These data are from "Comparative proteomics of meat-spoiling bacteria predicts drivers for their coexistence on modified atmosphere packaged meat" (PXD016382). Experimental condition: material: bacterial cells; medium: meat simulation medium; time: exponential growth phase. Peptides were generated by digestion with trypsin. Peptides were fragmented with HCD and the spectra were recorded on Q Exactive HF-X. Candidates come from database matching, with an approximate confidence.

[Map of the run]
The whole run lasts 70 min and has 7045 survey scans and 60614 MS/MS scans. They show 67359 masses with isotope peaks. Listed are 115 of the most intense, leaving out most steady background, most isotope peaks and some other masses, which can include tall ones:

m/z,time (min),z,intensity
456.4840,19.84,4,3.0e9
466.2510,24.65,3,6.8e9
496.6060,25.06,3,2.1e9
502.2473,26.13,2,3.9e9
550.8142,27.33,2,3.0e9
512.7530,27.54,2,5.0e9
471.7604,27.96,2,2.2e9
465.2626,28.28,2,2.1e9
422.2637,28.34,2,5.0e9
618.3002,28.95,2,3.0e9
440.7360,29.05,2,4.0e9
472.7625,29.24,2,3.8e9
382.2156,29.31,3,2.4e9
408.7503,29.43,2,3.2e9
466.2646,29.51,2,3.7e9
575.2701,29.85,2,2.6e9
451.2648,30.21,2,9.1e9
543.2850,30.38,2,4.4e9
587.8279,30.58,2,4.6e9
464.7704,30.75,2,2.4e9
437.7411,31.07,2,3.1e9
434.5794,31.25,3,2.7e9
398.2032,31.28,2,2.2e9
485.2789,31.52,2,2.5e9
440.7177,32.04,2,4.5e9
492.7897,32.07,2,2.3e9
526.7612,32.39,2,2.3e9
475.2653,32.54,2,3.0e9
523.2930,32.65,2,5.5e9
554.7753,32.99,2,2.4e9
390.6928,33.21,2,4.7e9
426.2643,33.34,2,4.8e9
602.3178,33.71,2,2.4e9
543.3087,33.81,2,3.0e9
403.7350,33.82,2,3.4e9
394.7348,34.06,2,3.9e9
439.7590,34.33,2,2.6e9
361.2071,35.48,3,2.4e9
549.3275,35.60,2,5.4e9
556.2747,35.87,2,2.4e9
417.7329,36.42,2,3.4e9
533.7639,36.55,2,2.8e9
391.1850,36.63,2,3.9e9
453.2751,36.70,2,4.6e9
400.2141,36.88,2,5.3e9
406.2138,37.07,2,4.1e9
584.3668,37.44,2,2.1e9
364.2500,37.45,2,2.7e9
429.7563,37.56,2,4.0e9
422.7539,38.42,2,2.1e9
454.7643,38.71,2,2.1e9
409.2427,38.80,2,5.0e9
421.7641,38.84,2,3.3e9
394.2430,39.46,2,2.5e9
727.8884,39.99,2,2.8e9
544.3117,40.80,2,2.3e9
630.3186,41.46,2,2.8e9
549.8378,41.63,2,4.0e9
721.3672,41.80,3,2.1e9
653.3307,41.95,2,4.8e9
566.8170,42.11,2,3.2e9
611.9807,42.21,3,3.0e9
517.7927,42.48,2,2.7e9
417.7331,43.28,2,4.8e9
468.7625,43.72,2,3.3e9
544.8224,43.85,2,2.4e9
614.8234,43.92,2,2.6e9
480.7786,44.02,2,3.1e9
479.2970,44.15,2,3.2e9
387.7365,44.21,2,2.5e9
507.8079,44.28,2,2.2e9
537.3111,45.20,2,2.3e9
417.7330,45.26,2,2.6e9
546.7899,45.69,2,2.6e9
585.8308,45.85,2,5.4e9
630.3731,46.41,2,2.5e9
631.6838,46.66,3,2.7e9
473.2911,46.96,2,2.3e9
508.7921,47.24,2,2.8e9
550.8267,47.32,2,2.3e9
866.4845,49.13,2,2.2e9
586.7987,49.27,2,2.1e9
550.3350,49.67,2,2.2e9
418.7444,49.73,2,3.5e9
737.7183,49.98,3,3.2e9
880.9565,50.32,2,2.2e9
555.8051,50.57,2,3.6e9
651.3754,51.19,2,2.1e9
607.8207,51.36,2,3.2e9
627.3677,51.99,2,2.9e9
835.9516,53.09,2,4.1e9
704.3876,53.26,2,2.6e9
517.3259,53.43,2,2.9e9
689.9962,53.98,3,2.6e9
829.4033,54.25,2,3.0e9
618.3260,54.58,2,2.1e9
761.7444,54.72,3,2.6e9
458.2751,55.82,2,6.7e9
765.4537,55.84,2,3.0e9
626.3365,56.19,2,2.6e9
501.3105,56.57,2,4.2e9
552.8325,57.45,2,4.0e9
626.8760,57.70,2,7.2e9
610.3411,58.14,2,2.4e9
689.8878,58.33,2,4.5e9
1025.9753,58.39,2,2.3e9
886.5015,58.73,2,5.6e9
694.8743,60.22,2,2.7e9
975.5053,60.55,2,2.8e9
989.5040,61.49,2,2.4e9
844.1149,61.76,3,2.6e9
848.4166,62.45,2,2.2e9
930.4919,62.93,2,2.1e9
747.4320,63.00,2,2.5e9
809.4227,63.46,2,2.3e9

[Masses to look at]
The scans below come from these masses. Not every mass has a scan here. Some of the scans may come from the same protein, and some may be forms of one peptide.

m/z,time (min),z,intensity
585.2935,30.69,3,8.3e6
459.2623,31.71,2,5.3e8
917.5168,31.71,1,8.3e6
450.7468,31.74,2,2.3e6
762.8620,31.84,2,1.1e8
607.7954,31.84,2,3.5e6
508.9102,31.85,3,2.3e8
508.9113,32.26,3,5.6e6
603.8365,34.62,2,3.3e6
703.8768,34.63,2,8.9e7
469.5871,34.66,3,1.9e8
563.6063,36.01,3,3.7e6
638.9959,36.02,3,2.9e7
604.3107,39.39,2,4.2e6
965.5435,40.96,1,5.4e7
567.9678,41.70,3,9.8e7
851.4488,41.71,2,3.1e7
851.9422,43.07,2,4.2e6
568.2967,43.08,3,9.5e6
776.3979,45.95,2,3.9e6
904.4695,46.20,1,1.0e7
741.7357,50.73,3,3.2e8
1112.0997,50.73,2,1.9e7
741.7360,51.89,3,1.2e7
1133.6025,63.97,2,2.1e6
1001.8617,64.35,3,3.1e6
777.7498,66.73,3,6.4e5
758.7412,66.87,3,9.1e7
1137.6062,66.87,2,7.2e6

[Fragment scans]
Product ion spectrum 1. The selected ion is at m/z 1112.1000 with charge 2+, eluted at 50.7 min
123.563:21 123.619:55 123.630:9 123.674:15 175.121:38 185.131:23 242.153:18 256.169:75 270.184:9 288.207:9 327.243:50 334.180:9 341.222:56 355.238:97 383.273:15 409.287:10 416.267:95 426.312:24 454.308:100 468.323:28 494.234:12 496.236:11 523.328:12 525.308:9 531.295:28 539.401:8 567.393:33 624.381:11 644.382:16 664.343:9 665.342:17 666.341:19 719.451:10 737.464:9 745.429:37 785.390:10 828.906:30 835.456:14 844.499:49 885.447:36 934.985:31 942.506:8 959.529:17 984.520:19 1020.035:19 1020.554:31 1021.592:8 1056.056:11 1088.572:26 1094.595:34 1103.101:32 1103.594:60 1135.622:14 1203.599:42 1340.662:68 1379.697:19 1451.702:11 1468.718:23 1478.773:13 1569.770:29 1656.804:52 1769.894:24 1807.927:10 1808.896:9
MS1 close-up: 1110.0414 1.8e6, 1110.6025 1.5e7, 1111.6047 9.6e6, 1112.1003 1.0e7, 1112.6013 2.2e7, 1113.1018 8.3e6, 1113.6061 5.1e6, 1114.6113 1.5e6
Interpretation: IAAVVLSTQHDEDVTLDQLR
Chance of being right: 0.99
Also possible: none close
Protein: S-adenosylmethionine synthase (metK, A0A9Q3XTL1)
Ions assigned:
| m/z | ion |
|---|---|
| 175.121 | y1 |
| 185.131 | b2 |
| 242.153 | internal QL |
| 256.169 | b3 |
| 270.184 | internal AVV |
| 288.207 | y2 |
| 327.243 | a4 |
| 341.222 | internal AAVV |
| 355.238 | b4 |
| 383.273 | internal AVVL |
| 416.267 | y3 |
| 426.312 | a5 |
| 454.308 | b5 |
| 531.295 | y4 |
| 539.401 | a6 |
| 567.393 | b6 |
| 644.382 | y5 |
| 737.464 | b8-H2O |
| 745.429 | y6 |
| 785.390 | y13++ |
| 828.906 | y14++ |
| 844.499 | y7 |
| 885.447 | y15++ |
| 934.985 | y16++ |
| 942.506 | y8-NH3 |
| 959.529 | y8 |
| 984.520 | y17++ |
| 1020.035 | y18++ |
| 1088.572 | y9 |
| 1103.101 | precursor-H2O++ |
| 1103.594 | precursor-NH3++ |
| 1135.622 | b11 |
| 1203.599 | y10 |
| 1340.662 | y11 |
| 1379.697 | b13 |
| 1451.702 | y12-NH3 |
| 1468.718 | y12 |
| 1478.773 | b14 |
| 1569.770 | y13 |
| 1656.804 | y14 |
| 1769.894 | y15 |
| 1807.927 | b17 |

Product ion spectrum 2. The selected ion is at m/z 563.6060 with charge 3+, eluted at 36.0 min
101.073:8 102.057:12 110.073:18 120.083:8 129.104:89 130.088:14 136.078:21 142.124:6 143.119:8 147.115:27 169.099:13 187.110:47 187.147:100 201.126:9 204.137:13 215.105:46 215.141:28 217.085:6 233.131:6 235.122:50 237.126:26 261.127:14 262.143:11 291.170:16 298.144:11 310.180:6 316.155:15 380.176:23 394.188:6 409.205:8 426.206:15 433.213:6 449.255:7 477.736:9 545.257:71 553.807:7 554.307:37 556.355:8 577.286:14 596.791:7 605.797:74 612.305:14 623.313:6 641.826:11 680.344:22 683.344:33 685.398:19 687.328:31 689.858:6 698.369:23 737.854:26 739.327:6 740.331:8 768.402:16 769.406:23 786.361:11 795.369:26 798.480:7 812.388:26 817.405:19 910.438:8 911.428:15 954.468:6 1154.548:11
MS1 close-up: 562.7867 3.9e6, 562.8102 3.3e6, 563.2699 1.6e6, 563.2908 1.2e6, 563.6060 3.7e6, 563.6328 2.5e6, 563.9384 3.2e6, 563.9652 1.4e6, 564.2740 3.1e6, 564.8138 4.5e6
Interpretation: VDTYGGAAHHGGGAFSGK
Chance of being right: 0.99
Also possible: none close
Protein: S-adenosylmethionine synthase (metK, A0A9Q3XTL1)
Ions assigned:
| m/z | ion |
|---|---|
| 110.073 | H immonium |
| 120.083 | F immonium |
| 129.104 | y1-H2O |
| 130.088 | y1-NH3 |
| 136.078 | Y immonium |
| 147.115 | y1 |
| 187.110 | a2 |
| 204.137 | y2 |
| 215.105 | b2 |
| 291.170 | y3 |
| 298.144 | b3-H2O |
| 316.155 | b3 |
| 409.205 | y9++ |
| 477.736 | y10++ |
| 577.286 | y13++ |
| 596.791 | y14-H2O++ |
| 605.797 | y14++ |
| 680.344 | y8 |
| 687.328 | y15++ |
| 737.854 | y16++ |
| 786.361 | y17-H2O++ |
| 795.369 | y17++ |
| 817.405 | y9 |
| 954.468 | y10 |

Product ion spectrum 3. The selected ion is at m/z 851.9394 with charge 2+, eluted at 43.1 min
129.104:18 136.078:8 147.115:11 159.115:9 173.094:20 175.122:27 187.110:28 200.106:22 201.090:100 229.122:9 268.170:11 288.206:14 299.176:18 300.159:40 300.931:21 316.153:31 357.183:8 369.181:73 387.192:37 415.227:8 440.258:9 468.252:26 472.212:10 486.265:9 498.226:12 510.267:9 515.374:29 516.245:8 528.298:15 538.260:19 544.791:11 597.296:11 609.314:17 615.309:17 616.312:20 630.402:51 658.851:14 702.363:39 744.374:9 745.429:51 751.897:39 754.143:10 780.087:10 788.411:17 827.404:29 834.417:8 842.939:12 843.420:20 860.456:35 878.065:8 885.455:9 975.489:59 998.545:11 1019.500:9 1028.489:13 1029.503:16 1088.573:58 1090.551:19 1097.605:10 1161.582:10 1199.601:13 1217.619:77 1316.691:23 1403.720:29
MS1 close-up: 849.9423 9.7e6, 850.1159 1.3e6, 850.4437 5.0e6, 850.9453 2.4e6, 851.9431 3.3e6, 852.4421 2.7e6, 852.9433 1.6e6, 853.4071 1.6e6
Interpretation: AEVSVELDDN[Deamidated]DKVIR
Chance of being right: 0.99
Also possible: none close
Protein: S-adenosylmethionine synthase (metK, A0A9Q3XTL1)
Ions assigned:
| m/z | ion |
|---|---|
| 159.115 | internal VS-CO |
| 173.094 | a2 |
| 175.122 | y1 |
| 187.110 | internal VS |
| 201.090 | b2 |
| 229.122 | internal EV |
| 288.206 | y2 |
| 300.159 | b3 |
| 316.153 | internal EVS |
| 369.181 | b4-H2O |
| 387.192 | b4 |
| 415.227 | internal EVSV |
| 468.252 | b5-H2O |
| 486.265 | b5 |
| 515.374 | y4 |
| 544.791 | y9++ |
| 597.296 | b6-H2O |
| 609.314 | y10++ |
| 615.309 | b6 |
| 630.402 | y5 |
| 658.851 | y11++ |
| 702.363 | y12++ |
| 745.429 | y6 |
| 751.897 | y13++ |
| 842.939 | precursor-H2O++ |
| 843.420 | b8 |
| 860.456 | y7 |
| 975.489 | y8 |
| 1088.573 | y9 |
| 1199.601 | y10-H2O |
| 1217.619 | y10 |
| 1316.691 | y11 |
| 1403.720 | y12 |

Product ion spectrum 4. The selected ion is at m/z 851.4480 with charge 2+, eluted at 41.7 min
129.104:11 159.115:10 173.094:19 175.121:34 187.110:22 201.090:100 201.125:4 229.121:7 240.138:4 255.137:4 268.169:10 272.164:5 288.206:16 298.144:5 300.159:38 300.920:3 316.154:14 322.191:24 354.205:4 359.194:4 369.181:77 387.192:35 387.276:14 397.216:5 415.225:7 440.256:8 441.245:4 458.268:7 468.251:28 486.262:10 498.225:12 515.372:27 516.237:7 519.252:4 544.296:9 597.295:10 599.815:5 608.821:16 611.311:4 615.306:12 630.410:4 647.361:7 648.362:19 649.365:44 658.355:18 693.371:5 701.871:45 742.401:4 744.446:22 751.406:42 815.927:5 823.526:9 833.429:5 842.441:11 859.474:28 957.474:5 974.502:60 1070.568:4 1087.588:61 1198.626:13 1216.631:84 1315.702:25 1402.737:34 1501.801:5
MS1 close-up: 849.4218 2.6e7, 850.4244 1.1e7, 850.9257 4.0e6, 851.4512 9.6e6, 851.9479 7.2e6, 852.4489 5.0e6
Compared with scan 3, the neutral mass is about 0.98 Da lighter. Shared peaks include that scan's b2, b3, b4, b5, b6, y1, y2 and y4. Shifted by that mass, divided by the ion's charge: scan 3's y6 to 744.446, y7 to 859.474, y8 to 974.502, y9 to 1087.588, y9++ to 544.296.
Interpretation: AEVSVELDDNDKVIR
Chance of being right: 0.99
Also possible: none close
Protein: S-adenosylmethionine synthase (metK, A0A9Q3XTL1)
Ions assigned:
| m/z | ion |
|---|---|
| 159.115 | internal VS-CO |
| 173.094 | a2 |
| 175.121 | y1 |
| 187.110 | internal VS |
| 201.090 | b2 |
| 201.125 | internal EV-CO |
| 229.121 | internal EV |
| 272.164 | a3 |
| 288.206 | y2 |
| 298.144 | internal EVS-H2O |
| 300.159 | b3 |
| 316.154 | internal EVS |
| 359.194 | a4 |
| 369.181 | b4-H2O |
| 387.192 | b4 |
| 387.276 | y3 |
| 415.225 | internal EVSV |
| 458.268 | a5 |
| 468.251 | b5-H2O |
| 486.262 | b5 |
| 515.372 | y4 |
| 544.296 | y9++ |
| 597.295 | b6-H2O |
| 599.815 | y10-H2O++ |
| 608.821 | y10++ |
| 615.306 | b6 |
| 658.355 | y11++ |
| 701.871 | y12++ |
| 742.401 | y13-H2O++ |
| 744.446 | y6 |
| 751.406 | y13++ |
| 815.927 | y14++ |
| 842.441 | precursor-H2O++ |
| 859.474 | y7 |
| 957.474 | y8-NH3 |
| 974.502 | y8 |
| 1070.568 | y9-NH3 |
| 1087.588 | y9 |
| 1198.626 | y10-H2O |
| 1216.631 | y10 |
| 1315.702 | y11 |
| 1402.737 | y12 |
| 1501.801 | y13 |

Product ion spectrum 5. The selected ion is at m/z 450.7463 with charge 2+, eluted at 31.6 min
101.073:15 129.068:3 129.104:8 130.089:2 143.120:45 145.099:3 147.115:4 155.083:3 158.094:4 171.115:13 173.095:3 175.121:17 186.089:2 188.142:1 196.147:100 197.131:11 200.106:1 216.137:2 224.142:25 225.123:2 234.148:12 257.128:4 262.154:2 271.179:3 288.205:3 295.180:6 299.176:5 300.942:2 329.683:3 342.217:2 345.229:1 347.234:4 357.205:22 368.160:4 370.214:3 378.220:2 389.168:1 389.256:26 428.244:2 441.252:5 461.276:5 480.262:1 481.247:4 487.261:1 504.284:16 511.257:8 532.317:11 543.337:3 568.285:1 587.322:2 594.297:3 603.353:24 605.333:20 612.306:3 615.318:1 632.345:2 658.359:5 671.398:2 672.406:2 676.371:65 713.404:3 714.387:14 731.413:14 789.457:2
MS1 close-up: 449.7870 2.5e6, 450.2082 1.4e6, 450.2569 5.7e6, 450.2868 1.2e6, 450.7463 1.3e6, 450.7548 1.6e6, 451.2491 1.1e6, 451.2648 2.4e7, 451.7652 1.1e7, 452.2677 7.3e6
Interpretation: [Gln->pyro-Glu]-QIATDTIR
Chance of being right: 0.90
Also possible: none close
Protein: S-adenosylmethionine synthase (metK, A0A9Q3XTL1)
Ions assigned:
| m/z | ion |
|---|---|
| 101.073 | Q immonium |
| 158.094 | y1-NH3 |
| 175.121 | y1 |
| 197.131 | a2 |
| 225.123 | b2 |
| 271.179 | y2-NH3 |
| 288.205 | y2 |
| 329.683 | y6-H2O++ |
| 389.256 | y3 |
| 487.261 | y4-NH3 |
| 504.284 | y4 |
| 587.322 | y5-H2O |
| 605.333 | y5 |
| 658.359 | y6-H2O |
| 676.371 | y6 |
| 789.457 | y7 |
Likely also present: GLQAANISK, 2+, precursor 451.26. Ions: y1 147.115, b2 171.115, y2 234.148, b3 299.176, y3 347.234, b4 370.214, b5 441.252, y4 461.276, y5 532.317, y6 603.353, y7 731.413

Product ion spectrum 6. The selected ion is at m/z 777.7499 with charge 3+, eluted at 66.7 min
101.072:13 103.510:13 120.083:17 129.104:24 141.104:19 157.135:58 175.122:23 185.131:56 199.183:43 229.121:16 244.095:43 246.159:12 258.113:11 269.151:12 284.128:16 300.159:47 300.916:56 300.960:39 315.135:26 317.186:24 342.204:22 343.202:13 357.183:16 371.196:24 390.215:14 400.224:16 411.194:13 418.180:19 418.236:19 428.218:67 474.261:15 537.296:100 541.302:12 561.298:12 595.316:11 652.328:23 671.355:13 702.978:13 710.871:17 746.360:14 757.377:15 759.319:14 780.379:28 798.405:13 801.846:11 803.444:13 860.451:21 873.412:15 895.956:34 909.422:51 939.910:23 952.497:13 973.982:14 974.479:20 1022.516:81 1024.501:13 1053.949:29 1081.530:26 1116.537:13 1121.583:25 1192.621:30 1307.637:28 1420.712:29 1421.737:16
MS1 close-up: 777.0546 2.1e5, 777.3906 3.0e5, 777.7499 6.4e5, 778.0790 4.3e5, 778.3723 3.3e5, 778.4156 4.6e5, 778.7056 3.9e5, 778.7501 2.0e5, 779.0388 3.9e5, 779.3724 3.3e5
Interpretation: IADQIADAILDAVLEQDPH[Carbamidomethyl]AR
Chance of being right: 0.75
Also possible: none close
Protein: S-adenosylmethionine synthase (metK, A0A9Q3XTL1), if the peptide is right
Ions assigned:
| m/z | ion |
|---|---|
| 101.072 | Q immonium |
| 157.135 | a2 |
| 175.122 | y1 |
| 185.131 | b2 |
| 229.121 | internal LD |
| 244.095 | internal DQ |
| 246.159 | y2 |
| 258.113 | internal EQ |
| 269.151 | y4++ |
| 300.159 | b3 |
| 315.135 | internal ADQ |
| 342.204 | internal ILD |
| 357.183 | internal DQI |
| 371.196 | internal LEQ |
| 400.224 | a4 |
| 411.194 | b4-NH3 |
| 428.218 | b4 |
| 537.296 | y4 |
| 541.302 | b5 |
| 561.298 | y9++ |
| 595.316 | b6-NH3 |
| 652.328 | y5 |
| 710.871 | y12++ |
| 780.379 | y6 |
| 798.405 | b8 |
| 860.451 | y15++ |
| 895.956 | y16++ |
| 909.422 | y7 |
| 952.497 | y17++ |
| 1022.516 | y8 |
| 1121.583 | y9 |
| 1192.621 | y10 |
| 1307.637 | y11 |
| 1420.712 | y12 |

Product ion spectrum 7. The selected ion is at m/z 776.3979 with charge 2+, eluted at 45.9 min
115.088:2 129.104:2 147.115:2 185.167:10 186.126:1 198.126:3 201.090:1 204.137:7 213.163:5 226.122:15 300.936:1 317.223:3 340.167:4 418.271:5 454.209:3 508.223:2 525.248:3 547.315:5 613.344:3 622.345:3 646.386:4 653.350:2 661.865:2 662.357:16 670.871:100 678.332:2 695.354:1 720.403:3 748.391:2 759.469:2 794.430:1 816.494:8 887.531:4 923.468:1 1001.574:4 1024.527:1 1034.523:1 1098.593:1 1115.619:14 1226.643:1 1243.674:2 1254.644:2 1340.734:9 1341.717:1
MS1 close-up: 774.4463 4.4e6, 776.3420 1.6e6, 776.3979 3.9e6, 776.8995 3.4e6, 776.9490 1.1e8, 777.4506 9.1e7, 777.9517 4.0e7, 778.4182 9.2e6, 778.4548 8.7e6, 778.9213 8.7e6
Interpretation: AELGFTADSVNVSNK
Chance of being right: 0.60
Also possible: none close
Protein: S-adenosylmethionine synthase (metK, A0A9Q3XTL1), if the peptide is right
Ions assigned:
| m/z | ion |
|---|---|
| 129.104 | y1-H2O |
| 147.115 | y1 |
| 201.090 | b2 |
| 1034.523 | y10 |

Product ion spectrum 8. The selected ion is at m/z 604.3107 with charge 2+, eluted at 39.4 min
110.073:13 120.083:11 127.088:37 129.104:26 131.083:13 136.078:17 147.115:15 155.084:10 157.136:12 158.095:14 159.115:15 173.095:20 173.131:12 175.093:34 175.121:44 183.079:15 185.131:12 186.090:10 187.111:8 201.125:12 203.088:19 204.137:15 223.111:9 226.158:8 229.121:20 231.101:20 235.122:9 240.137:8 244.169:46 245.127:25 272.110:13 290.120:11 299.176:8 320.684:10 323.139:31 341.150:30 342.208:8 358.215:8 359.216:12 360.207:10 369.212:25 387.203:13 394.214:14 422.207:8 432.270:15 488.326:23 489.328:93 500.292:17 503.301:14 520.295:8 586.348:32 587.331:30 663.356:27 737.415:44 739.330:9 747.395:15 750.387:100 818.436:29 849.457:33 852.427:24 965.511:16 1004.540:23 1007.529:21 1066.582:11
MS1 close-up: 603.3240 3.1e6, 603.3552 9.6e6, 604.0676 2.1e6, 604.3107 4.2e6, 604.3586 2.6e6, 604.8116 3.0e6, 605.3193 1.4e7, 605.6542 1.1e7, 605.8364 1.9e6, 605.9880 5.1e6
Interpretation: EAGTVSYLRPD
Chance of being right: 0.99
Also possible: none close
Protein: S-adenosylmethionine synthase (metK, A0A9Q3XTL1)
Ions assigned:
| m/z | ion |
|---|---|
| 136.078 | Y immonium |
| 173.095 | a2 |
| 183.079 | b2-H2O |
| 231.101 | y2 |
| 341.150 | b4-H2O |
| 387.203 | y3 |
| 500.292 | y4 |
| 520.295 | internal SYLR |
| 663.356 | y5 |
| 750.387 | y6 |
| 849.457 | y7 |
| 1007.529 | y9 |

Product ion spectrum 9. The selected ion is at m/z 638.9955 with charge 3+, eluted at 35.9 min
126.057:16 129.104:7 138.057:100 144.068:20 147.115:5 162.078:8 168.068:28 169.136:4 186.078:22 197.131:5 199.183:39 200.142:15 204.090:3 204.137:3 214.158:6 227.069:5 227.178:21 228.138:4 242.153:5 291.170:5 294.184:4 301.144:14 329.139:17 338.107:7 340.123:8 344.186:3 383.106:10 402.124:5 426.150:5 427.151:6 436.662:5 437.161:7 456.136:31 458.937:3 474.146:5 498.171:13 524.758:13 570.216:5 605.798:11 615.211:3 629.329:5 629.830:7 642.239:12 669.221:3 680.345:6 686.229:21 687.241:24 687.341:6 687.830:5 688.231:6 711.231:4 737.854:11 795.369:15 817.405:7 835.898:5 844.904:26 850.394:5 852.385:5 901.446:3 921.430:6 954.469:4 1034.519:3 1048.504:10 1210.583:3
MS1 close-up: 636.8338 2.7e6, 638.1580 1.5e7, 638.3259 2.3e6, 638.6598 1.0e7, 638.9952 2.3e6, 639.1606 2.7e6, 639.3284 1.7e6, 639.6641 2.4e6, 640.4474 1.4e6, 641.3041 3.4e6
Against scan 2, the neutral mass is about 226.17 Da heavier. Recurring here: that scan's y2, y3, y8, y9, y10, y14++, y16++ and y17++.
Interpretation: IIVDTYGGAAHHGGGAFSGK
Chance of being right: 0.99
Also possible: none close
Protein: S-adenosylmethionine synthase (metK, A0A9Q3XTL1)
Ions assigned:
| m/z | ion |
|---|---|
| 129.104 | y1-H2O |
| 147.115 | y1 |
| 199.183 | a2 |
| 204.137 | y2 |
| 227.178 | b2 |
| 291.170 | y3 |
| 605.798 | y14++ |
| 680.345 | y8 |
| 737.854 | y16++ |
| 795.369 | y17++ |
| 817.405 | y9 |
| 835.898 | y18-H2O++ |
| 844.904 | y18++ |
| 901.446 | y19++ |
| 954.469 | y10 |
| 1210.583 | y14 |

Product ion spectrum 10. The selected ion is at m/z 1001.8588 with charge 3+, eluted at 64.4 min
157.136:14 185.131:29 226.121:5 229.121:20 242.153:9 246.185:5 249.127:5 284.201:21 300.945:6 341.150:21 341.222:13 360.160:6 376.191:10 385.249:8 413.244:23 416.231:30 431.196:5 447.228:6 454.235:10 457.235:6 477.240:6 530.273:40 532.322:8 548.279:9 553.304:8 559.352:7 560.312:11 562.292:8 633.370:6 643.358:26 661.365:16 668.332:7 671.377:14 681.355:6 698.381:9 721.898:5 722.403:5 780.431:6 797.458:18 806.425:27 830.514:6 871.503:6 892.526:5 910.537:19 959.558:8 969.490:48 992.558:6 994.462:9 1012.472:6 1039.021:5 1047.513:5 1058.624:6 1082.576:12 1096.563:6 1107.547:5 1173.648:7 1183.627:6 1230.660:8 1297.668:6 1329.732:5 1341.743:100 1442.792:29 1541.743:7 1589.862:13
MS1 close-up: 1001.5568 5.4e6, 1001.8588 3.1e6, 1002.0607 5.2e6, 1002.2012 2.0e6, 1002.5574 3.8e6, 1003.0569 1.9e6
Interpretation: QLVIDEVLPQDLVDENTIYYINPSGR
Chance of being right: 0.99
Also possible: none close
Protein: S-adenosylmethionine synthase (metK, A0A9Q3XTL1)
Ions assigned:
| m/z | ion |
|---|---|
| 242.153 | b2 |
| 341.150 | internal PQD |
| 341.222 | b3 |
| 416.231 | y4 |
| 454.235 | internal LPQD |
| 457.235 | internal VIDE |
| 530.273 | y5 |
| 553.304 | internal PQDLV |
| 643.358 | y6 |
| 668.332 | internal PQDLVD |
| 681.355 | b6-NH3 |
| 698.381 | b6 |
| 780.431 | b7-NH3 |
| 797.458 | b7 |
| 806.425 | y7 |
| 892.526 | b8-H2O |
| 910.537 | b8 |
| 969.490 | y8 |
| 1082.576 | y9 |
| 1183.627 | y10 |
| 1297.668 | y11 |
| 1541.743 | y13 |

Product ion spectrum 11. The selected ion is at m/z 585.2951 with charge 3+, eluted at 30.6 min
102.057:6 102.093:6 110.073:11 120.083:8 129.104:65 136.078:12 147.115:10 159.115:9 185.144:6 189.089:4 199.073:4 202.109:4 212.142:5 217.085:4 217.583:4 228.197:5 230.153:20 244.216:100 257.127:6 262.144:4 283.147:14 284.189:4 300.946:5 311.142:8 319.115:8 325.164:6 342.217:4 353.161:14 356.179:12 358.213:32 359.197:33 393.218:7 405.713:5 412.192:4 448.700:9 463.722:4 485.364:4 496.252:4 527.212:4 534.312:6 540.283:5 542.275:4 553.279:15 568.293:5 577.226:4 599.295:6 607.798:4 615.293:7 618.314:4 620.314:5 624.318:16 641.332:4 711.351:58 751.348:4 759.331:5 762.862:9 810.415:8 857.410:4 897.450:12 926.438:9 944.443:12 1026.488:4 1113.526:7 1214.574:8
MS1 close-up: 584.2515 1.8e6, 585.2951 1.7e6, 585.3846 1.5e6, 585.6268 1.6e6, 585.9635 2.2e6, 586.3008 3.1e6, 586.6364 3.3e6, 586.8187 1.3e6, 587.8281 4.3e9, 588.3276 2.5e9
Interpretation: TKYFTSESVSAGHPDK
Chance of being right: 0.99
Also possible: none close
Protein: S-adenosylmethionine synthase (metK, A0A9Q3XTL1)
Ions assigned:
| m/z | ion |
|---|---|
| 102.057 | E immonium |
| 110.073 | H immonium |
| 120.083 | F immonium |
| 129.104 | y1-H2O |
| 136.078 | Y immonium |
| 147.115 | y1 |
| 189.089 | internal TS |
| 199.073 | internal SE-H2O |
| 212.142 | b2-H2O |
| 217.085 | internal SE |
| 230.153 | b2 |
| 262.144 | y2 |
| 283.147 | internal YF-CO |
| 311.142 | internal YF |
| 353.161 | internal SAGH |
| 356.179 | y7++ |
| 359.197 | y3 |
| 393.218 | b3 |
| 405.713 | y8++ |
| 412.192 | internal YFT |
| 463.722 | b8-H2O++ |
| 496.252 | y4 |
| 540.283 | b4 |
| 553.279 | y5 |
| 607.798 | y12++ |
| 624.318 | y6 |
| 641.332 | b5 |
| 711.351 | y7 |
| 762.862 | y14++ |
| 810.415 | y8 |
| 857.410 | b7 |
| 897.450 | y9 |
| 926.438 | b8-H2O |
| 944.443 | b8 |
| 1026.488 | y10 |
| 1113.526 | y11 |
| 1214.574 | y12 |

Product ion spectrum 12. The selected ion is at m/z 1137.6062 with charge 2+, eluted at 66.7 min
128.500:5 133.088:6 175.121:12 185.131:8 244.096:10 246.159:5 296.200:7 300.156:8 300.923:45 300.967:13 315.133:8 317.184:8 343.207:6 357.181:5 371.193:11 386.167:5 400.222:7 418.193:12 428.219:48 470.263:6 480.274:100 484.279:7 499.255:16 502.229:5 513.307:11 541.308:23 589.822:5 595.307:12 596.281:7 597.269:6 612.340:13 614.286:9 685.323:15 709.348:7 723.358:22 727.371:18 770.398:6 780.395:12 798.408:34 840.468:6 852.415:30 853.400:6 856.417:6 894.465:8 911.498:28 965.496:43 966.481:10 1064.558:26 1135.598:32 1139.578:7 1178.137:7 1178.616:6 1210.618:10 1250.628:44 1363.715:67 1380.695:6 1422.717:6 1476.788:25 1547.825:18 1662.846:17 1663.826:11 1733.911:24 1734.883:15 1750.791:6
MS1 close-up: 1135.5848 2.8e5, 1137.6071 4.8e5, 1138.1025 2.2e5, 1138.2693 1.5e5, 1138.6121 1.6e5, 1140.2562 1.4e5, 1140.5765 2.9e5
Interpretation: IADQIADAILDAVLEQDPHAR
Chance of being right: 0.99
Also possible: none close
Protein: S-adenosylmethionine synthase (metK, A0A9Q3XTL1)
Ions assigned:
| m/z | ion |
|---|---|
| 175.121 | y1 |
| 185.131 | b2 |
| 244.096 | internal DQ |
| 246.159 | y2 |
| 300.156 | b3 |
| 315.133 | internal ADQ |
| 357.181 | internal DQI |
| 400.222 | a4 |
| 428.219 | b4 |
| 470.263 | internal VLEQ |
| 480.274 | y4 |
| 513.307 | a5 |
| 541.308 | b5 |
| 595.307 | b6-NH3 |
| 612.340 | b6 |
| 709.348 | b7-H2O |
| 723.358 | y6 |
| 727.371 | b7 |
| 780.395 | b8-H2O |
| 798.408 | b8 |
| 852.415 | y7 |
| 894.465 | b9-NH3 |
| 911.498 | b9 |
| 965.496 | y8 |
| 1064.558 | y9 |
| 1135.598 | y10 |
| 1250.628 | y11 |
| 1363.715 | y12 |
| 1476.788 | y13 |
| 1547.825 | y14 |
| 1662.846 | y15 |
| 1733.911 | y16 |

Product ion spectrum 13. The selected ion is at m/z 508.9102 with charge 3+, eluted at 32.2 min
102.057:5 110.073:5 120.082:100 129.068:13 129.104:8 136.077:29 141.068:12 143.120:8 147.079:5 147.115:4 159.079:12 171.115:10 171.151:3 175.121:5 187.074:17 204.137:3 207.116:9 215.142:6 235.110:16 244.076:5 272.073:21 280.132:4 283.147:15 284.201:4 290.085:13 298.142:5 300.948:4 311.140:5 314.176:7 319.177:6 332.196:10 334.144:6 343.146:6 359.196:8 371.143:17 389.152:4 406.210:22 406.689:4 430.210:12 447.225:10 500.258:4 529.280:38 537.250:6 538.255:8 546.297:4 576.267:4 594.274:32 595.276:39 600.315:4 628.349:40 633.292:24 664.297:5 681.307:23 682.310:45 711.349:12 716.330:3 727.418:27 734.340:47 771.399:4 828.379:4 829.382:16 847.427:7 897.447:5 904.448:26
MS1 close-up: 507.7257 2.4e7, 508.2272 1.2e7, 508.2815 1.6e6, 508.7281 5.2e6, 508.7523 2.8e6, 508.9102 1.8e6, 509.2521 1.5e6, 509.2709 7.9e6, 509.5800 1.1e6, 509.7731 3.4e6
Against scan 11, the neutral mass is about 229.15 Da lighter. Recurring here: that scan's y1, y3, y7 and y9.
Interpretation: YFTSESVSAGHPDK
Chance of being right: 0.90
Also possible: none close
Protein: S-adenosylmethionine synthase (metK, A0A9Q3XTL1)
Ions assigned:
| m/z | ion |
|---|---|
| 102.057 | E immonium |
| 110.073 | H immonium |
| 120.082 | F immonium |
| 129.104 | y1-H2O |
| 136.077 | Y immonium |
| 147.115 | y1 |
| 283.147 | a2 |
| 311.140 | b2 |
| 359.196 | y3 |
| 711.349 | y7 |
| 897.447 | y9 |

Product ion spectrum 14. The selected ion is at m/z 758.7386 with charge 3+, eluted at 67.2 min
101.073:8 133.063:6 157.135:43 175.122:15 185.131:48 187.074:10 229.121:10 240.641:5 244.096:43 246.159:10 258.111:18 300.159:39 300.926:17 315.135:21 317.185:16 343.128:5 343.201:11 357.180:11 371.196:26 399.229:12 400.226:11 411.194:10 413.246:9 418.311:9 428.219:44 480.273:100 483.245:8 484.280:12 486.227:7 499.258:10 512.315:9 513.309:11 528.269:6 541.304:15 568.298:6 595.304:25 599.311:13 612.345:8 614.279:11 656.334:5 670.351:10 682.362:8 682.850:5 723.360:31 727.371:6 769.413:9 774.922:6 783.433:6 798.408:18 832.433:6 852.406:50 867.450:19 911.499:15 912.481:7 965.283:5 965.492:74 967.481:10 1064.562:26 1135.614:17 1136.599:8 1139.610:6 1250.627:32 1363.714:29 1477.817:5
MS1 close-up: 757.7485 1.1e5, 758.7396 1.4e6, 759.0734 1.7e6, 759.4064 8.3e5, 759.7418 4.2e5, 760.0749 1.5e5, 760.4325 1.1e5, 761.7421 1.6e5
The same neutral mass as scan 12, in a different charge state and at about the same time. Shared peaks include that scan's y2, y4, y6, y7, y8, y9, y11 and y12.
Interpretation: IADQIADAILDAVLEQDPHAR
Chance of being right: 0.99
Also possible: none close
Protein: S-adenosylmethionine synthase (metK, A0A9Q3XTL1)
Ions assigned:
| m/z | ion |
|---|---|
| 101.073 | Q immonium |
| 157.135 | a2 |
| 175.122 | y1 |
| 185.131 | b2 |
| 187.074 | internal AD |
| 229.121 | internal LD |
| 240.641 | y4++ |
| 244.096 | internal DQ |
| 246.159 | y2 |
| 258.111 | internal EQ |
| 300.159 | b3 |
| 315.135 | internal ADQ |
| 357.180 | internal DQI |
| 371.196 | internal LEQ |
| 399.229 | internal LDAV |
| 400.226 | a4 |
| 411.194 | b4-NH3 |
| 413.246 | internal DAIL |
| 428.219 | b4 |
| 480.273 | y4 |
| 483.245 | y8++ |
| 486.227 | internal LEQD |
| 513.309 | a5 |
| 541.304 | b5 |
| 568.298 | y10++ |
| 595.304 | y5 |
| 612.345 | b6 |
| 682.362 | y12++ |
| 723.360 | y6 |
| 727.371 | b7 |
| 798.408 | b8 |
| 852.406 | y7 |
| 867.450 | y16++ |
| 911.499 | b9 |
| 965.492 | y8 |
| 1064.562 | y9 |
| 1139.610 | b11 |
| 1250.627 | y11 |
| 1363.714 | y12 |

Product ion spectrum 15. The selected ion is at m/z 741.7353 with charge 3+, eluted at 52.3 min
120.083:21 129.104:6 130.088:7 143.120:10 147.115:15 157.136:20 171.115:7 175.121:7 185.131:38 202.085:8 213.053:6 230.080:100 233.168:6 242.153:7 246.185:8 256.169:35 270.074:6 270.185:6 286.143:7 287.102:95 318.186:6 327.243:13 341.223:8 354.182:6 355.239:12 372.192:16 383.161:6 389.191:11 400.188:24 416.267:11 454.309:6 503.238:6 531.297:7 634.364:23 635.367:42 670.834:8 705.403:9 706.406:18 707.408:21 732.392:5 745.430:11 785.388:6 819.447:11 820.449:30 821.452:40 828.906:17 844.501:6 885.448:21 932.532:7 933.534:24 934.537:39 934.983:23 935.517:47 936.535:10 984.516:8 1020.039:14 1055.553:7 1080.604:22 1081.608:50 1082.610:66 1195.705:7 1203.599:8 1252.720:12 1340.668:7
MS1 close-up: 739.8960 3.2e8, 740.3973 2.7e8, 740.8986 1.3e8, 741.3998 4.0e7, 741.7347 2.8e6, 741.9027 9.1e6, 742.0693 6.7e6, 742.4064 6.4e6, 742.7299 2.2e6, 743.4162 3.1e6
Same neutral mass as scan 1, in a different charge state, but 2 min later. Shared peaks include that scan's y10, y11, y13++, y14++, y15++, y16++, y17++ and y18++.
Interpretation: IAAVVLSTQHDEDVTLDQLR
Chance of being right: 0.99
Also possible: none close
Protein: S-adenosylmethionine synthase (metK, A0A9Q3XTL1)
Ions assigned:
| m/z | ion |
|---|---|
| 157.136 | a2 |
| 175.121 | y1 |
| 185.131 | b2 |
| 242.153 | internal AAV |
| 256.169 | b3 |
| 270.185 | internal AVV |
| 327.243 | a4 |
| 341.223 | internal AAVV |
| 355.239 | b4 |
| 416.267 | y3 |
| 454.309 | b5 |
| 531.297 | y4 |
| 670.834 | y11++ |
| 745.430 | y6 |
| 785.388 | y13++ |
| 828.906 | y14++ |
| 844.501 | y7 |
| 885.448 | y15++ |
| 934.983 | y16++ |
| 984.516 | y17++ |
| 1020.039 | y18++ |
| 1055.553 | y19++ |
| 1203.599 | y10 |
| 1340.668 | y11 |

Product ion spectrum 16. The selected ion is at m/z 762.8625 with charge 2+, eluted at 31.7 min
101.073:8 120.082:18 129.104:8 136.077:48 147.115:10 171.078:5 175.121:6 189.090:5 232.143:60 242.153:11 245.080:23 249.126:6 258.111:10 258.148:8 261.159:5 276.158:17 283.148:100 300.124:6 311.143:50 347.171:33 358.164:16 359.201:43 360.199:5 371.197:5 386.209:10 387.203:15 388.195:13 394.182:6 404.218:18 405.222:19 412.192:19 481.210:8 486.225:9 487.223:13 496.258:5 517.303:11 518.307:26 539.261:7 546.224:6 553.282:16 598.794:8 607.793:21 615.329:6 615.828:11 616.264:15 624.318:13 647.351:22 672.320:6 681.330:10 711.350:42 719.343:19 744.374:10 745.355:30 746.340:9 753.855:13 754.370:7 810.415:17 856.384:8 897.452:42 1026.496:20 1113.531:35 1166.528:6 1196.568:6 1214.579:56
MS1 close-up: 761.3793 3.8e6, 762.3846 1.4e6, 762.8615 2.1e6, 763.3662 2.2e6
Same neutral mass as scan 13, in a different charge state and at about the same time. Recurring here: scan 13's b2, y1, y3, y7 and y9.
Interpretation: YFTSESVSAGHPDK
Chance of being right: 0.99
Also possible: none close
Protein: S-adenosylmethionine synthase (metK, A0A9Q3XTL1)
Ions assigned:
| m/z | ion |
|---|---|
| 120.082 | F immonium |
| 129.104 | y1-H2O |
| 136.077 | Y immonium |
| 147.115 | y1 |
| 171.078 | internal TS-H2O |
| 189.090 | internal TS |
| 249.126 | internal FT |
| 258.148 | internal VSA |
| 283.148 | a2 |
| 311.143 | b2 |
| 347.171 | y7-H2O++ |
| 359.201 | y3 |
| 394.182 | b3-H2O |
| 412.192 | b3 |
| 481.210 | b4-H2O |
| 496.258 | y4 |
| 553.282 | y5 |
| 598.794 | y12-H2O++ |
| 607.793 | y12++ |
| 624.318 | y6 |
| 672.320 | y13-H2O++ |
| 681.330 | y13++ |
| 711.350 | y7 |
| 753.855 | precursor-H2O++ |
| 810.415 | y8 |
| 897.452 | y9 |
| 1026.496 | y10 |
| 1113.531 | y11 |
| 1166.528 | b11 |
| 1196.568 | y12-H2O |
| 1214.579 | y12 |

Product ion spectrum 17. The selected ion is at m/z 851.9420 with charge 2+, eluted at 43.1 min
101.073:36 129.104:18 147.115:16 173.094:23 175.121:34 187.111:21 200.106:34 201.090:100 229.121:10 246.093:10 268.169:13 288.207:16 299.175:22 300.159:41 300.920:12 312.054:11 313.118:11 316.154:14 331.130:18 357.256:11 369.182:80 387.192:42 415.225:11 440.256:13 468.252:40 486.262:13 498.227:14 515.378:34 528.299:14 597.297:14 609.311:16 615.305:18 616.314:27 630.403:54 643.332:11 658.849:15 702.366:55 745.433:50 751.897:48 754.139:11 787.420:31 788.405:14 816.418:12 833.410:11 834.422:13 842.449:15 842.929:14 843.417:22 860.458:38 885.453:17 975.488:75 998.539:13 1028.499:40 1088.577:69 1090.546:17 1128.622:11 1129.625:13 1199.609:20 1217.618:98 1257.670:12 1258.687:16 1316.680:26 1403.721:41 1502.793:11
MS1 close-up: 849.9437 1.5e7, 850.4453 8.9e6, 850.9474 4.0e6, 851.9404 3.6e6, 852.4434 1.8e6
The same precursor as scan 3 and at about the same time. Shared peaks include scan 3's y9, y10, y10++, y11, y11++, y12, y12++ and y13++.
Interpretation: AEVSVELDDN[Deamidated]DKVIR
Chance of being right: 0.99
Also possible: none close
Protein: S-adenosylmethionine synthase (metK, A0A9Q3XTL1)
Ions assigned:
| m/z | ion |
|---|---|
| 173.094 | a2 |
| 175.121 | y1 |
| 187.111 | internal VS |
| 201.090 | b2 |
| 229.121 | internal EV |
| 288.207 | y2 |
| 300.159 | b3 |
| 316.154 | internal EVS |
| 369.182 | b4-H2O |
| 387.192 | b4 |
| 415.225 | internal EVSV |
| 468.252 | b5-H2O |
| 486.262 | b5 |
| 515.378 | y4 |
| 597.297 | b6-H2O |
| 609.311 | y10++ |
| 615.305 | b6 |
| 630.403 | y5 |
| 658.849 | y11++ |
| 702.366 | y12++ |
| 745.433 | y6 |
| 751.897 | y13++ |
| 816.418 | y14++ |
| 842.449 | y7-H2O |
| 842.929 | precursor-H2O++ |
| 843.417 | b8 |
| 860.458 | y7 |
| 975.488 | y8 |
| 1088.577 | y9 |
| 1199.609 | y10-H2O |
| 1217.618 | y10 |
| 1316.680 | y11 |
| 1403.721 | y12 |
| 1502.793 | y13 |

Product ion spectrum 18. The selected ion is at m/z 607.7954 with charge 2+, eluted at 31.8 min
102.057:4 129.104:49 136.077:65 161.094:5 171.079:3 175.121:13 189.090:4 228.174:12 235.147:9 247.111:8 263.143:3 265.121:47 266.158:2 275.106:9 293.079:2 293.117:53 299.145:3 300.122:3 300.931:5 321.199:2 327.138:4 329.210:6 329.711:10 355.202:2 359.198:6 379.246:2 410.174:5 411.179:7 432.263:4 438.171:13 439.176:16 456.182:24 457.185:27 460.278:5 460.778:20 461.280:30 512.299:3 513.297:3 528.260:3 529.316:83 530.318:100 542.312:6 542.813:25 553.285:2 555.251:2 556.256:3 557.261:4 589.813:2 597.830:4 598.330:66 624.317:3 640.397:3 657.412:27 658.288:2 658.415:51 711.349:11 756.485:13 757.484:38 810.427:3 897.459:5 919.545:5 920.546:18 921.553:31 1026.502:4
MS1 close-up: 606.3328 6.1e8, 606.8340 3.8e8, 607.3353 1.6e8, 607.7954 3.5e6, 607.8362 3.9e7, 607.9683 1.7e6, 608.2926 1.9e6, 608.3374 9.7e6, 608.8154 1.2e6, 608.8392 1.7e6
Against scan 13, the neutral mass is about 310.13 Da lighter. The peaks in common include that scan's y3, y7 and y9.
Interpretation: TSESVSAGHPDK
Chance of being right: 0.90
Also possible: none close
Protein: S-adenosylmethionine synthase (metK, A0A9Q3XTL1)
Ions assigned:
| m/z | ion |
|---|---|
| 102.057 | E immonium |
| 129.104 | y1-H2O |
| 161.094 | a2 |
| 171.079 | b2-H2O |
| 189.090 | b2 |
| 300.122 | b3-H2O |
| 359.198 | y3 |
| 553.285 | y5 |
| 557.261 | y11++ |
| 624.317 | y6 |
| 711.349 | y7 |
| 810.427 | y8 |
| 897.459 | y9 |
| 1026.502 | y10 |

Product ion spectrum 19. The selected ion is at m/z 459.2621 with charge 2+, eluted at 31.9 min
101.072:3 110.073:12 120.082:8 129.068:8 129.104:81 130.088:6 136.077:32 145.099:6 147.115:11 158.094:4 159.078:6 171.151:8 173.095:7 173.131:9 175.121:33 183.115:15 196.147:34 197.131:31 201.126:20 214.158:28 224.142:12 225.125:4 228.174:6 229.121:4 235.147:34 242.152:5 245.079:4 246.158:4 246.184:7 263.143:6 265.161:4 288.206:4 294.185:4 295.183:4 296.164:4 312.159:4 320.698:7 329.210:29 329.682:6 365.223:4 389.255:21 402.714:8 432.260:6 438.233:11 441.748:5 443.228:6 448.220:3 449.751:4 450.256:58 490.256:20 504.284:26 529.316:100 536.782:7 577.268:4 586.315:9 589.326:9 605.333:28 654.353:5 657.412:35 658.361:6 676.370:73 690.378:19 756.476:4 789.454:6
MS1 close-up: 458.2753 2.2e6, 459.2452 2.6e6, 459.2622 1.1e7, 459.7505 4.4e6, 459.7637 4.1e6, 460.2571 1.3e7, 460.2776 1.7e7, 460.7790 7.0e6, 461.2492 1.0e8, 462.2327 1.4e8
Against scan 5, this peptide measures about 17.03 Da heavier. The peaks in common include that scan's y1, y2, y3, y4, y5, y6 and y7. Moved by the same mass: that scan's b2 to 242.152.
Interpretation: QIATDTIR
Chance of being right: 0.99
Also possible: none close
Protein: S-adenosylmethionine synthase (metK, A0A9Q3XTL1)
Ions assigned:
| m/z | ion |
|---|---|
| 101.072 | a1 |
| 158.094 | y1-NH3 |
| 175.121 | y1 |
| 214.158 | a2 |
| 224.142 | b2-H2O |
| 225.125 | b2-NH3 |
| 242.152 | b2 |
| 288.206 | y2 |
| 295.183 | b3-H2O |
| 296.164 | b3-NH3 |
| 329.682 | y6-H2O++ |
| 389.255 | y3 |
| 450.256 | precursor-H2O++ |
| 504.284 | y4 |
| 605.333 | y5 |
| 658.361 | y6-H2O |
| 676.370 | y6 |
| 789.454 | y7 |

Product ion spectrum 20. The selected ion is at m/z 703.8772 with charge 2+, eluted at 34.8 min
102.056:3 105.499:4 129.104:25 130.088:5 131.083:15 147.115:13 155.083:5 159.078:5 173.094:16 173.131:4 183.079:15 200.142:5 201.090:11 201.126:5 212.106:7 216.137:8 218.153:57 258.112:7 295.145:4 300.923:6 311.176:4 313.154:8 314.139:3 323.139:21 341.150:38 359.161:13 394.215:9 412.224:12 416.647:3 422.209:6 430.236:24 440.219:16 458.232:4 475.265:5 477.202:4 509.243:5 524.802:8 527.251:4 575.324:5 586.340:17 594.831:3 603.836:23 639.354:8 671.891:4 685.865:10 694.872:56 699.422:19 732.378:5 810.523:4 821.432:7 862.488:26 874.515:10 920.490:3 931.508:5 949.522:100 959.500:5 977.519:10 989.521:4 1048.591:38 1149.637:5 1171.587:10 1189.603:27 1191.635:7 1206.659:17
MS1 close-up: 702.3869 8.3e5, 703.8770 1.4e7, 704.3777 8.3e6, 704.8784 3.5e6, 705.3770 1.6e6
Relative to scan 8, the neutral mass is about 199.13 Da heavier. Shifted by that mass: scan 8's y2 to 430.236 (y4 here), y3 to 586.340 (y5 here), y4 to 699.422 (y6 here), y5 to 862.488 (y7 here), y6 to 949.522 (y8 here).
Interpretation: EAGTVSYLRPDAK
Chance of being right: 0.99
Also possible: none close
Protein: S-adenosylmethionine synthase (metK, A0A9Q3XTL1)
Ions assigned:
| m/z | ion |
|---|---|
| 102.056 | a1 |
| 129.104 | y1-H2O |
| 130.088 | y1-NH3 |
| 131.083 | internal GT-CO |
| 147.115 | y1 |
| 159.078 | internal GT |
| 173.094 | a2 |
| 183.079 | b2-H2O |
| 200.142 | y2-H2O |
| 201.090 | b2 |
| 201.126 | y2-NH3 |
| 218.153 | y2 |
| 258.112 | b3 |
| 341.150 | b4-H2O |
| 359.161 | b4 |
| 412.224 | y4-H2O |
| 430.236 | y4 |
| 440.219 | b5-H2O |
| 458.232 | b5 |
| 475.265 | y8++ |
| 524.802 | y9++ |
| 527.251 | b6-H2O |
| 575.324 | y10++ |
| 586.340 | y5 |
| 594.831 | y11-H2O++ |
| 603.836 | y11++ |
| 639.354 | y12++ |
| 694.872 | precursor-H2O++ |
| 699.422 | y6 |
| 862.488 | y7 |
| 931.508 | y8-H2O |
| 949.522 | y8 |
| 959.500 | b9-H2O |
| 977.519 | b9 |
| 1048.591 | y9 |
| 1149.637 | y10 |
| 1171.587 | b11-H2O |
| 1189.603 | b11 |
| 1206.659 | y11 |

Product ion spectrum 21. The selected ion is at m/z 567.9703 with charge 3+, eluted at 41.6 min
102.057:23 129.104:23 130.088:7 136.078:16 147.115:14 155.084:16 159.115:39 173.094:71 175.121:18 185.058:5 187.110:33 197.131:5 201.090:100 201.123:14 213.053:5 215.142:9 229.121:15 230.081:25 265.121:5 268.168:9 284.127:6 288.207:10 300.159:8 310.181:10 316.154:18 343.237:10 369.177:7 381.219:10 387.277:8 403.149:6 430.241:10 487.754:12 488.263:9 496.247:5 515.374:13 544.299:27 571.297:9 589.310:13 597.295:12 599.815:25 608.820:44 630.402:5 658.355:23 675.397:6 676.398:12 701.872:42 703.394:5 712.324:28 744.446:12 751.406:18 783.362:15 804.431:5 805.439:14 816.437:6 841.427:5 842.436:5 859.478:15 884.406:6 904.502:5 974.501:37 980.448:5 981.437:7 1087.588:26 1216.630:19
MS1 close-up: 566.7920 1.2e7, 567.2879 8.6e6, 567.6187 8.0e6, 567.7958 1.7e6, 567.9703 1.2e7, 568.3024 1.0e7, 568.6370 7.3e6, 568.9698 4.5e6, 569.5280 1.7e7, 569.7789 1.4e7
The same neutral mass as scan 4, at another charge and at about the same time. Shared peaks include that scan's y8, y9, y9++, y10, y10++, y11++, y12++ and y13++.
Interpretation: AEVSVELDDNDKVIR
Chance of being right: 0.99
Also possible: none close
Protein: S-adenosylmethionine synthase (metK, A0A9Q3XTL1)
Ions assigned:
| m/z | ion |
|---|---|
| 102.057 | E immonium |
| 159.115 | internal VS-CO |
| 173.094 | a2 |
| 175.121 | y1 |
| 187.110 | internal VS |
| 201.090 | b2 |
| 229.121 | internal EV |
| 230.081 | internal DN |
| 288.207 | y2 |
| 300.159 | b3 |
| 316.154 | internal EVS |
| 369.177 | b4-H2O |
| 387.277 | y3 |
| 430.241 | y7++ |
| 487.754 | y8++ |
| 515.374 | y4 |
| 544.299 | y9++ |
| 597.295 | b6-H2O |
| 599.815 | y10-H2O++ |
| 608.820 | y10++ |
| 630.402 | y5 |
| 658.355 | y11++ |
| 701.872 | y12++ |
| 744.446 | y6 |
| 751.406 | y13++ |
| 859.478 | y7 |
| 974.501 | y8 |
| 1087.588 | y9 |
| 1216.630 | y10 |
Likely also present: KIDMTLNTADTDAYK, 3+, precursor 567.29. Ions: y1 147.115, y2 310.181, y3 381.219, b4 488.263, y4 496.247, b5 589.310, y6 712.324, y7 783.362, b7 816.437, y8 884.406

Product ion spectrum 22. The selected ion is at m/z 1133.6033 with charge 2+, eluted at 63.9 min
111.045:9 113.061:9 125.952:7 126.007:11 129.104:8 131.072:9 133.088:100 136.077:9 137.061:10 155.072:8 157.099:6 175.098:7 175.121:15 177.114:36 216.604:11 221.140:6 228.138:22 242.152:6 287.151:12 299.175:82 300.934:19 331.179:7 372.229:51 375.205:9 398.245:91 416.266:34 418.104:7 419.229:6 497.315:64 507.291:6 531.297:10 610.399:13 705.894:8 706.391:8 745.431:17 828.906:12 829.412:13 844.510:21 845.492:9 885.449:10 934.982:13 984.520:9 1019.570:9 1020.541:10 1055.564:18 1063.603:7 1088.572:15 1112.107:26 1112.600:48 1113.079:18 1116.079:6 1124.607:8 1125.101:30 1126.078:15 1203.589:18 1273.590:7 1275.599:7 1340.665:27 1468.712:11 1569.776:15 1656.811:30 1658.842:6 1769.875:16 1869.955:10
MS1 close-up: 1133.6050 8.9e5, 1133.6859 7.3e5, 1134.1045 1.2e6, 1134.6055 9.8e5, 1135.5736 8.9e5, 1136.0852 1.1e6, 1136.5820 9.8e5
Compared with scan 1, this peptide measures about 43.01 Da heavier. Recurring here: scan 1's y12, y13, y14, y14++, y15, y15++, y16++ and y17++. Moved by the same mass: that scan's b2 to 228.138, b3 to 299.175, b4 to 398.245, b5 to 497.315, b6 to 610.399.
Interpretation: [Carbamyl]-IAAVVLSTQHDEDVTLDQLR
Chance of being right: 0.90
Also possible: none close
Protein: S-adenosylmethionine synthase (metK, A0A9Q3XTL1)
Ions assigned:
| m/z | ion |
|---|---|
| 129.104 | a1 |
| 157.099 | b1 |
| 175.121 | y1 |
| 228.138 | b2 |
| 242.152 | internal QL |
| 299.175 | b3 |
| 398.245 | b4 |
| 416.266 | y3 |
| 497.315 | b5 |
| 531.297 | y4 |
| 610.399 | b6 |
| 745.431 | y6 |
| 828.906 | y14++ |
| 829.412 | y14++ iso1 |
| 844.510 | y7 |
| 885.449 | y15++ |
| 934.982 | y16++ |
| 984.520 | y17++ |
| 1055.564 | y19++ |
| 1063.603 | b10 |
| 1088.572 | y9 |
| 1124.607 | precursor-H2O++ |
| 1125.101 | precursor-NH3++ |
| 1203.589 | y10 |
| 1340.665 | y11 |
| 1468.712 | y12 |
| 1569.776 | y13 |
| 1656.811 | y14 |
| 1769.875 | y15 |

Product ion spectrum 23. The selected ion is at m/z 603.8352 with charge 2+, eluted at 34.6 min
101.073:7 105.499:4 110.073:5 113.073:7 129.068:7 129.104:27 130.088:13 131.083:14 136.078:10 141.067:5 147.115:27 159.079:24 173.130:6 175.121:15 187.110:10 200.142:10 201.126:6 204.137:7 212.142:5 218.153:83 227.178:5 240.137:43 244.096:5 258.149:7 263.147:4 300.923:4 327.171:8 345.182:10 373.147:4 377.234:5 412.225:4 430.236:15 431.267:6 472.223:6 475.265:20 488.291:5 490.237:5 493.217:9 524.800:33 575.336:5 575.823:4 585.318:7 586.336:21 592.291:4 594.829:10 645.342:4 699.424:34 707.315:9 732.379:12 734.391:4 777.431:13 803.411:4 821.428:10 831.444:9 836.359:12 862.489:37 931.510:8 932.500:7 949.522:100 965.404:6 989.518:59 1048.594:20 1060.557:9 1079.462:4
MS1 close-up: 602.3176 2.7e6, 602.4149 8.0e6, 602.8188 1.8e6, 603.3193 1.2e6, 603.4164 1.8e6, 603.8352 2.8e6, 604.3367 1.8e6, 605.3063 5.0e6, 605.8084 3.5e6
Relative to scan 20, this peptide measures about 200.08 Da lighter. The two peak together, so the shorter may have broken off the longer in the ion source. Recurring here: scan 20's y4, y5, y6, y7, y8, y8++, y9 and y9++. Shifted by that mass: scan 20's b4 to 159.079 (b2 here), b5 to 258.149 (b3 here), b9 to 777.431 (b7 here), b11 to 989.518 (b9 here).
Interpretation: GTVSYLRPDAK
Chance of being right: 0.99
Also possible: none close
Protein: S-adenosylmethionine synthase (metK, A0A9Q3XTL1)
Ions assigned:
| m/z | ion |
|---|---|
| 129.104 | y1-H2O |
| 130.088 | y1-NH3 |
| 131.083 | a2 |
| 136.078 | Y immonium |
| 141.067 | b2-H2O |
| 147.115 | y1 |
| 159.079 | b2 |
| 187.110 | internal VS |
| 200.142 | y2-H2O |
| 201.126 | y2-NH3 |
| 218.153 | y2 |
| 240.137 | b3-H2O |
| 258.149 | b3 |
| 327.171 | b4-H2O |
| 345.182 | b4 |
| 412.225 | y4-H2O |
| 430.236 | y4 |
| 475.265 | y8++ |
| 490.237 | b5-H2O |
| 524.800 | y9++ |
| 586.336 | y5 |
| 594.829 | precursor-H2O++ |
| 699.424 | y6 |
| 777.431 | b7 |
| 862.489 | y7 |
| 931.510 | y8-H2O |
| 932.500 | y8-NH3 |
| 949.522 | y8 |
| 989.518 | b9 |
| 1048.594 | y9 |
| 1060.557 | b10 |

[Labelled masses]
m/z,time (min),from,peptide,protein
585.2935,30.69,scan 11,TKYFTSESVSAGHPDK,metK
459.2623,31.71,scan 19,QIATDTIR,metK
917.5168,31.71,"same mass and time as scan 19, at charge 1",QIATDTIR,metK
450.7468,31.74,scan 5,[Gln->pyro-Glu]-QIATDTIR,metK
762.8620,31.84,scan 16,YFTSESVSAGHPDK,metK
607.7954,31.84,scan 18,TSESVSAGHPDK,metK
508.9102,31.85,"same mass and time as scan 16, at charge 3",YFTSESVSAGHPDK,metK
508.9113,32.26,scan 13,YFTSESVSAGHPDK,metK
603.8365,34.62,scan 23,GTVSYLRPDAK,metK
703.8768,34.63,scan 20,EAGTVSYLRPDAK,metK
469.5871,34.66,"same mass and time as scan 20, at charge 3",EAGTVSYLRPDAK,metK
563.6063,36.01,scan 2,VDTYGGAAHHGGGAFSGK,metK
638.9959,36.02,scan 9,IIVDTYGGAAHHGGGAFSGK,metK
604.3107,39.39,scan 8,EAGTVSYLRPD,metK
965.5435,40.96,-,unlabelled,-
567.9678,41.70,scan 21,AEVSVELDDNDKVIR,metK
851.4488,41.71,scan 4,AEVSVELDDNDKVIR,metK
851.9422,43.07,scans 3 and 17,AEVSVELDDN[Deamidated]DKVIR,metK
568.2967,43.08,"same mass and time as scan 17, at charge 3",AEVSVELDDN[Deamidated]DKVIR,metK
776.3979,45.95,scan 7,AELGFTADSVNVSNK (uncertain),"metK, if the peptide is right"
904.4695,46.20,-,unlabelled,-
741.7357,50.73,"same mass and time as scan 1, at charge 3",IAAVVLSTQHDEDVTLDQLR,metK
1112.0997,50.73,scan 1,IAAVVLSTQHDEDVTLDQLR,metK
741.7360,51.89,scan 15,IAAVVLSTQHDEDVTLDQLR,metK
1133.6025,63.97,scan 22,[Carbamyl]-IAAVVLSTQHDEDVTLDQLR,metK
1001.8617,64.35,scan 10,QLVIDEVLPQDLVDENTIYYINPSGR,metK
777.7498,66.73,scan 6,IADQIADAILDAVLEQDPH[Carbamidomethyl]AR (uncertain),"metK, if the peptide is right"
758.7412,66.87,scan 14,IADQIADAILDAVLEQDPHAR,metK
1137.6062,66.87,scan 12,IADQIADAILDAVLEQDPHAR,metK

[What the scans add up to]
- Scans 1, 2, 3, 4, 5, 8, 9, 10, 11, 12, 13, 14, 15, 16, 17, 18, 19, 20, 21, 22 and 23: 13 peptides of S-adenosylmethionine synthase (metK, A0A9Q3XTL1). These scans cover residues 2-38, 66-73, 155-202, 207-232 and 249-268 of its 385 residues. Scans 6 and 7 may belong here too.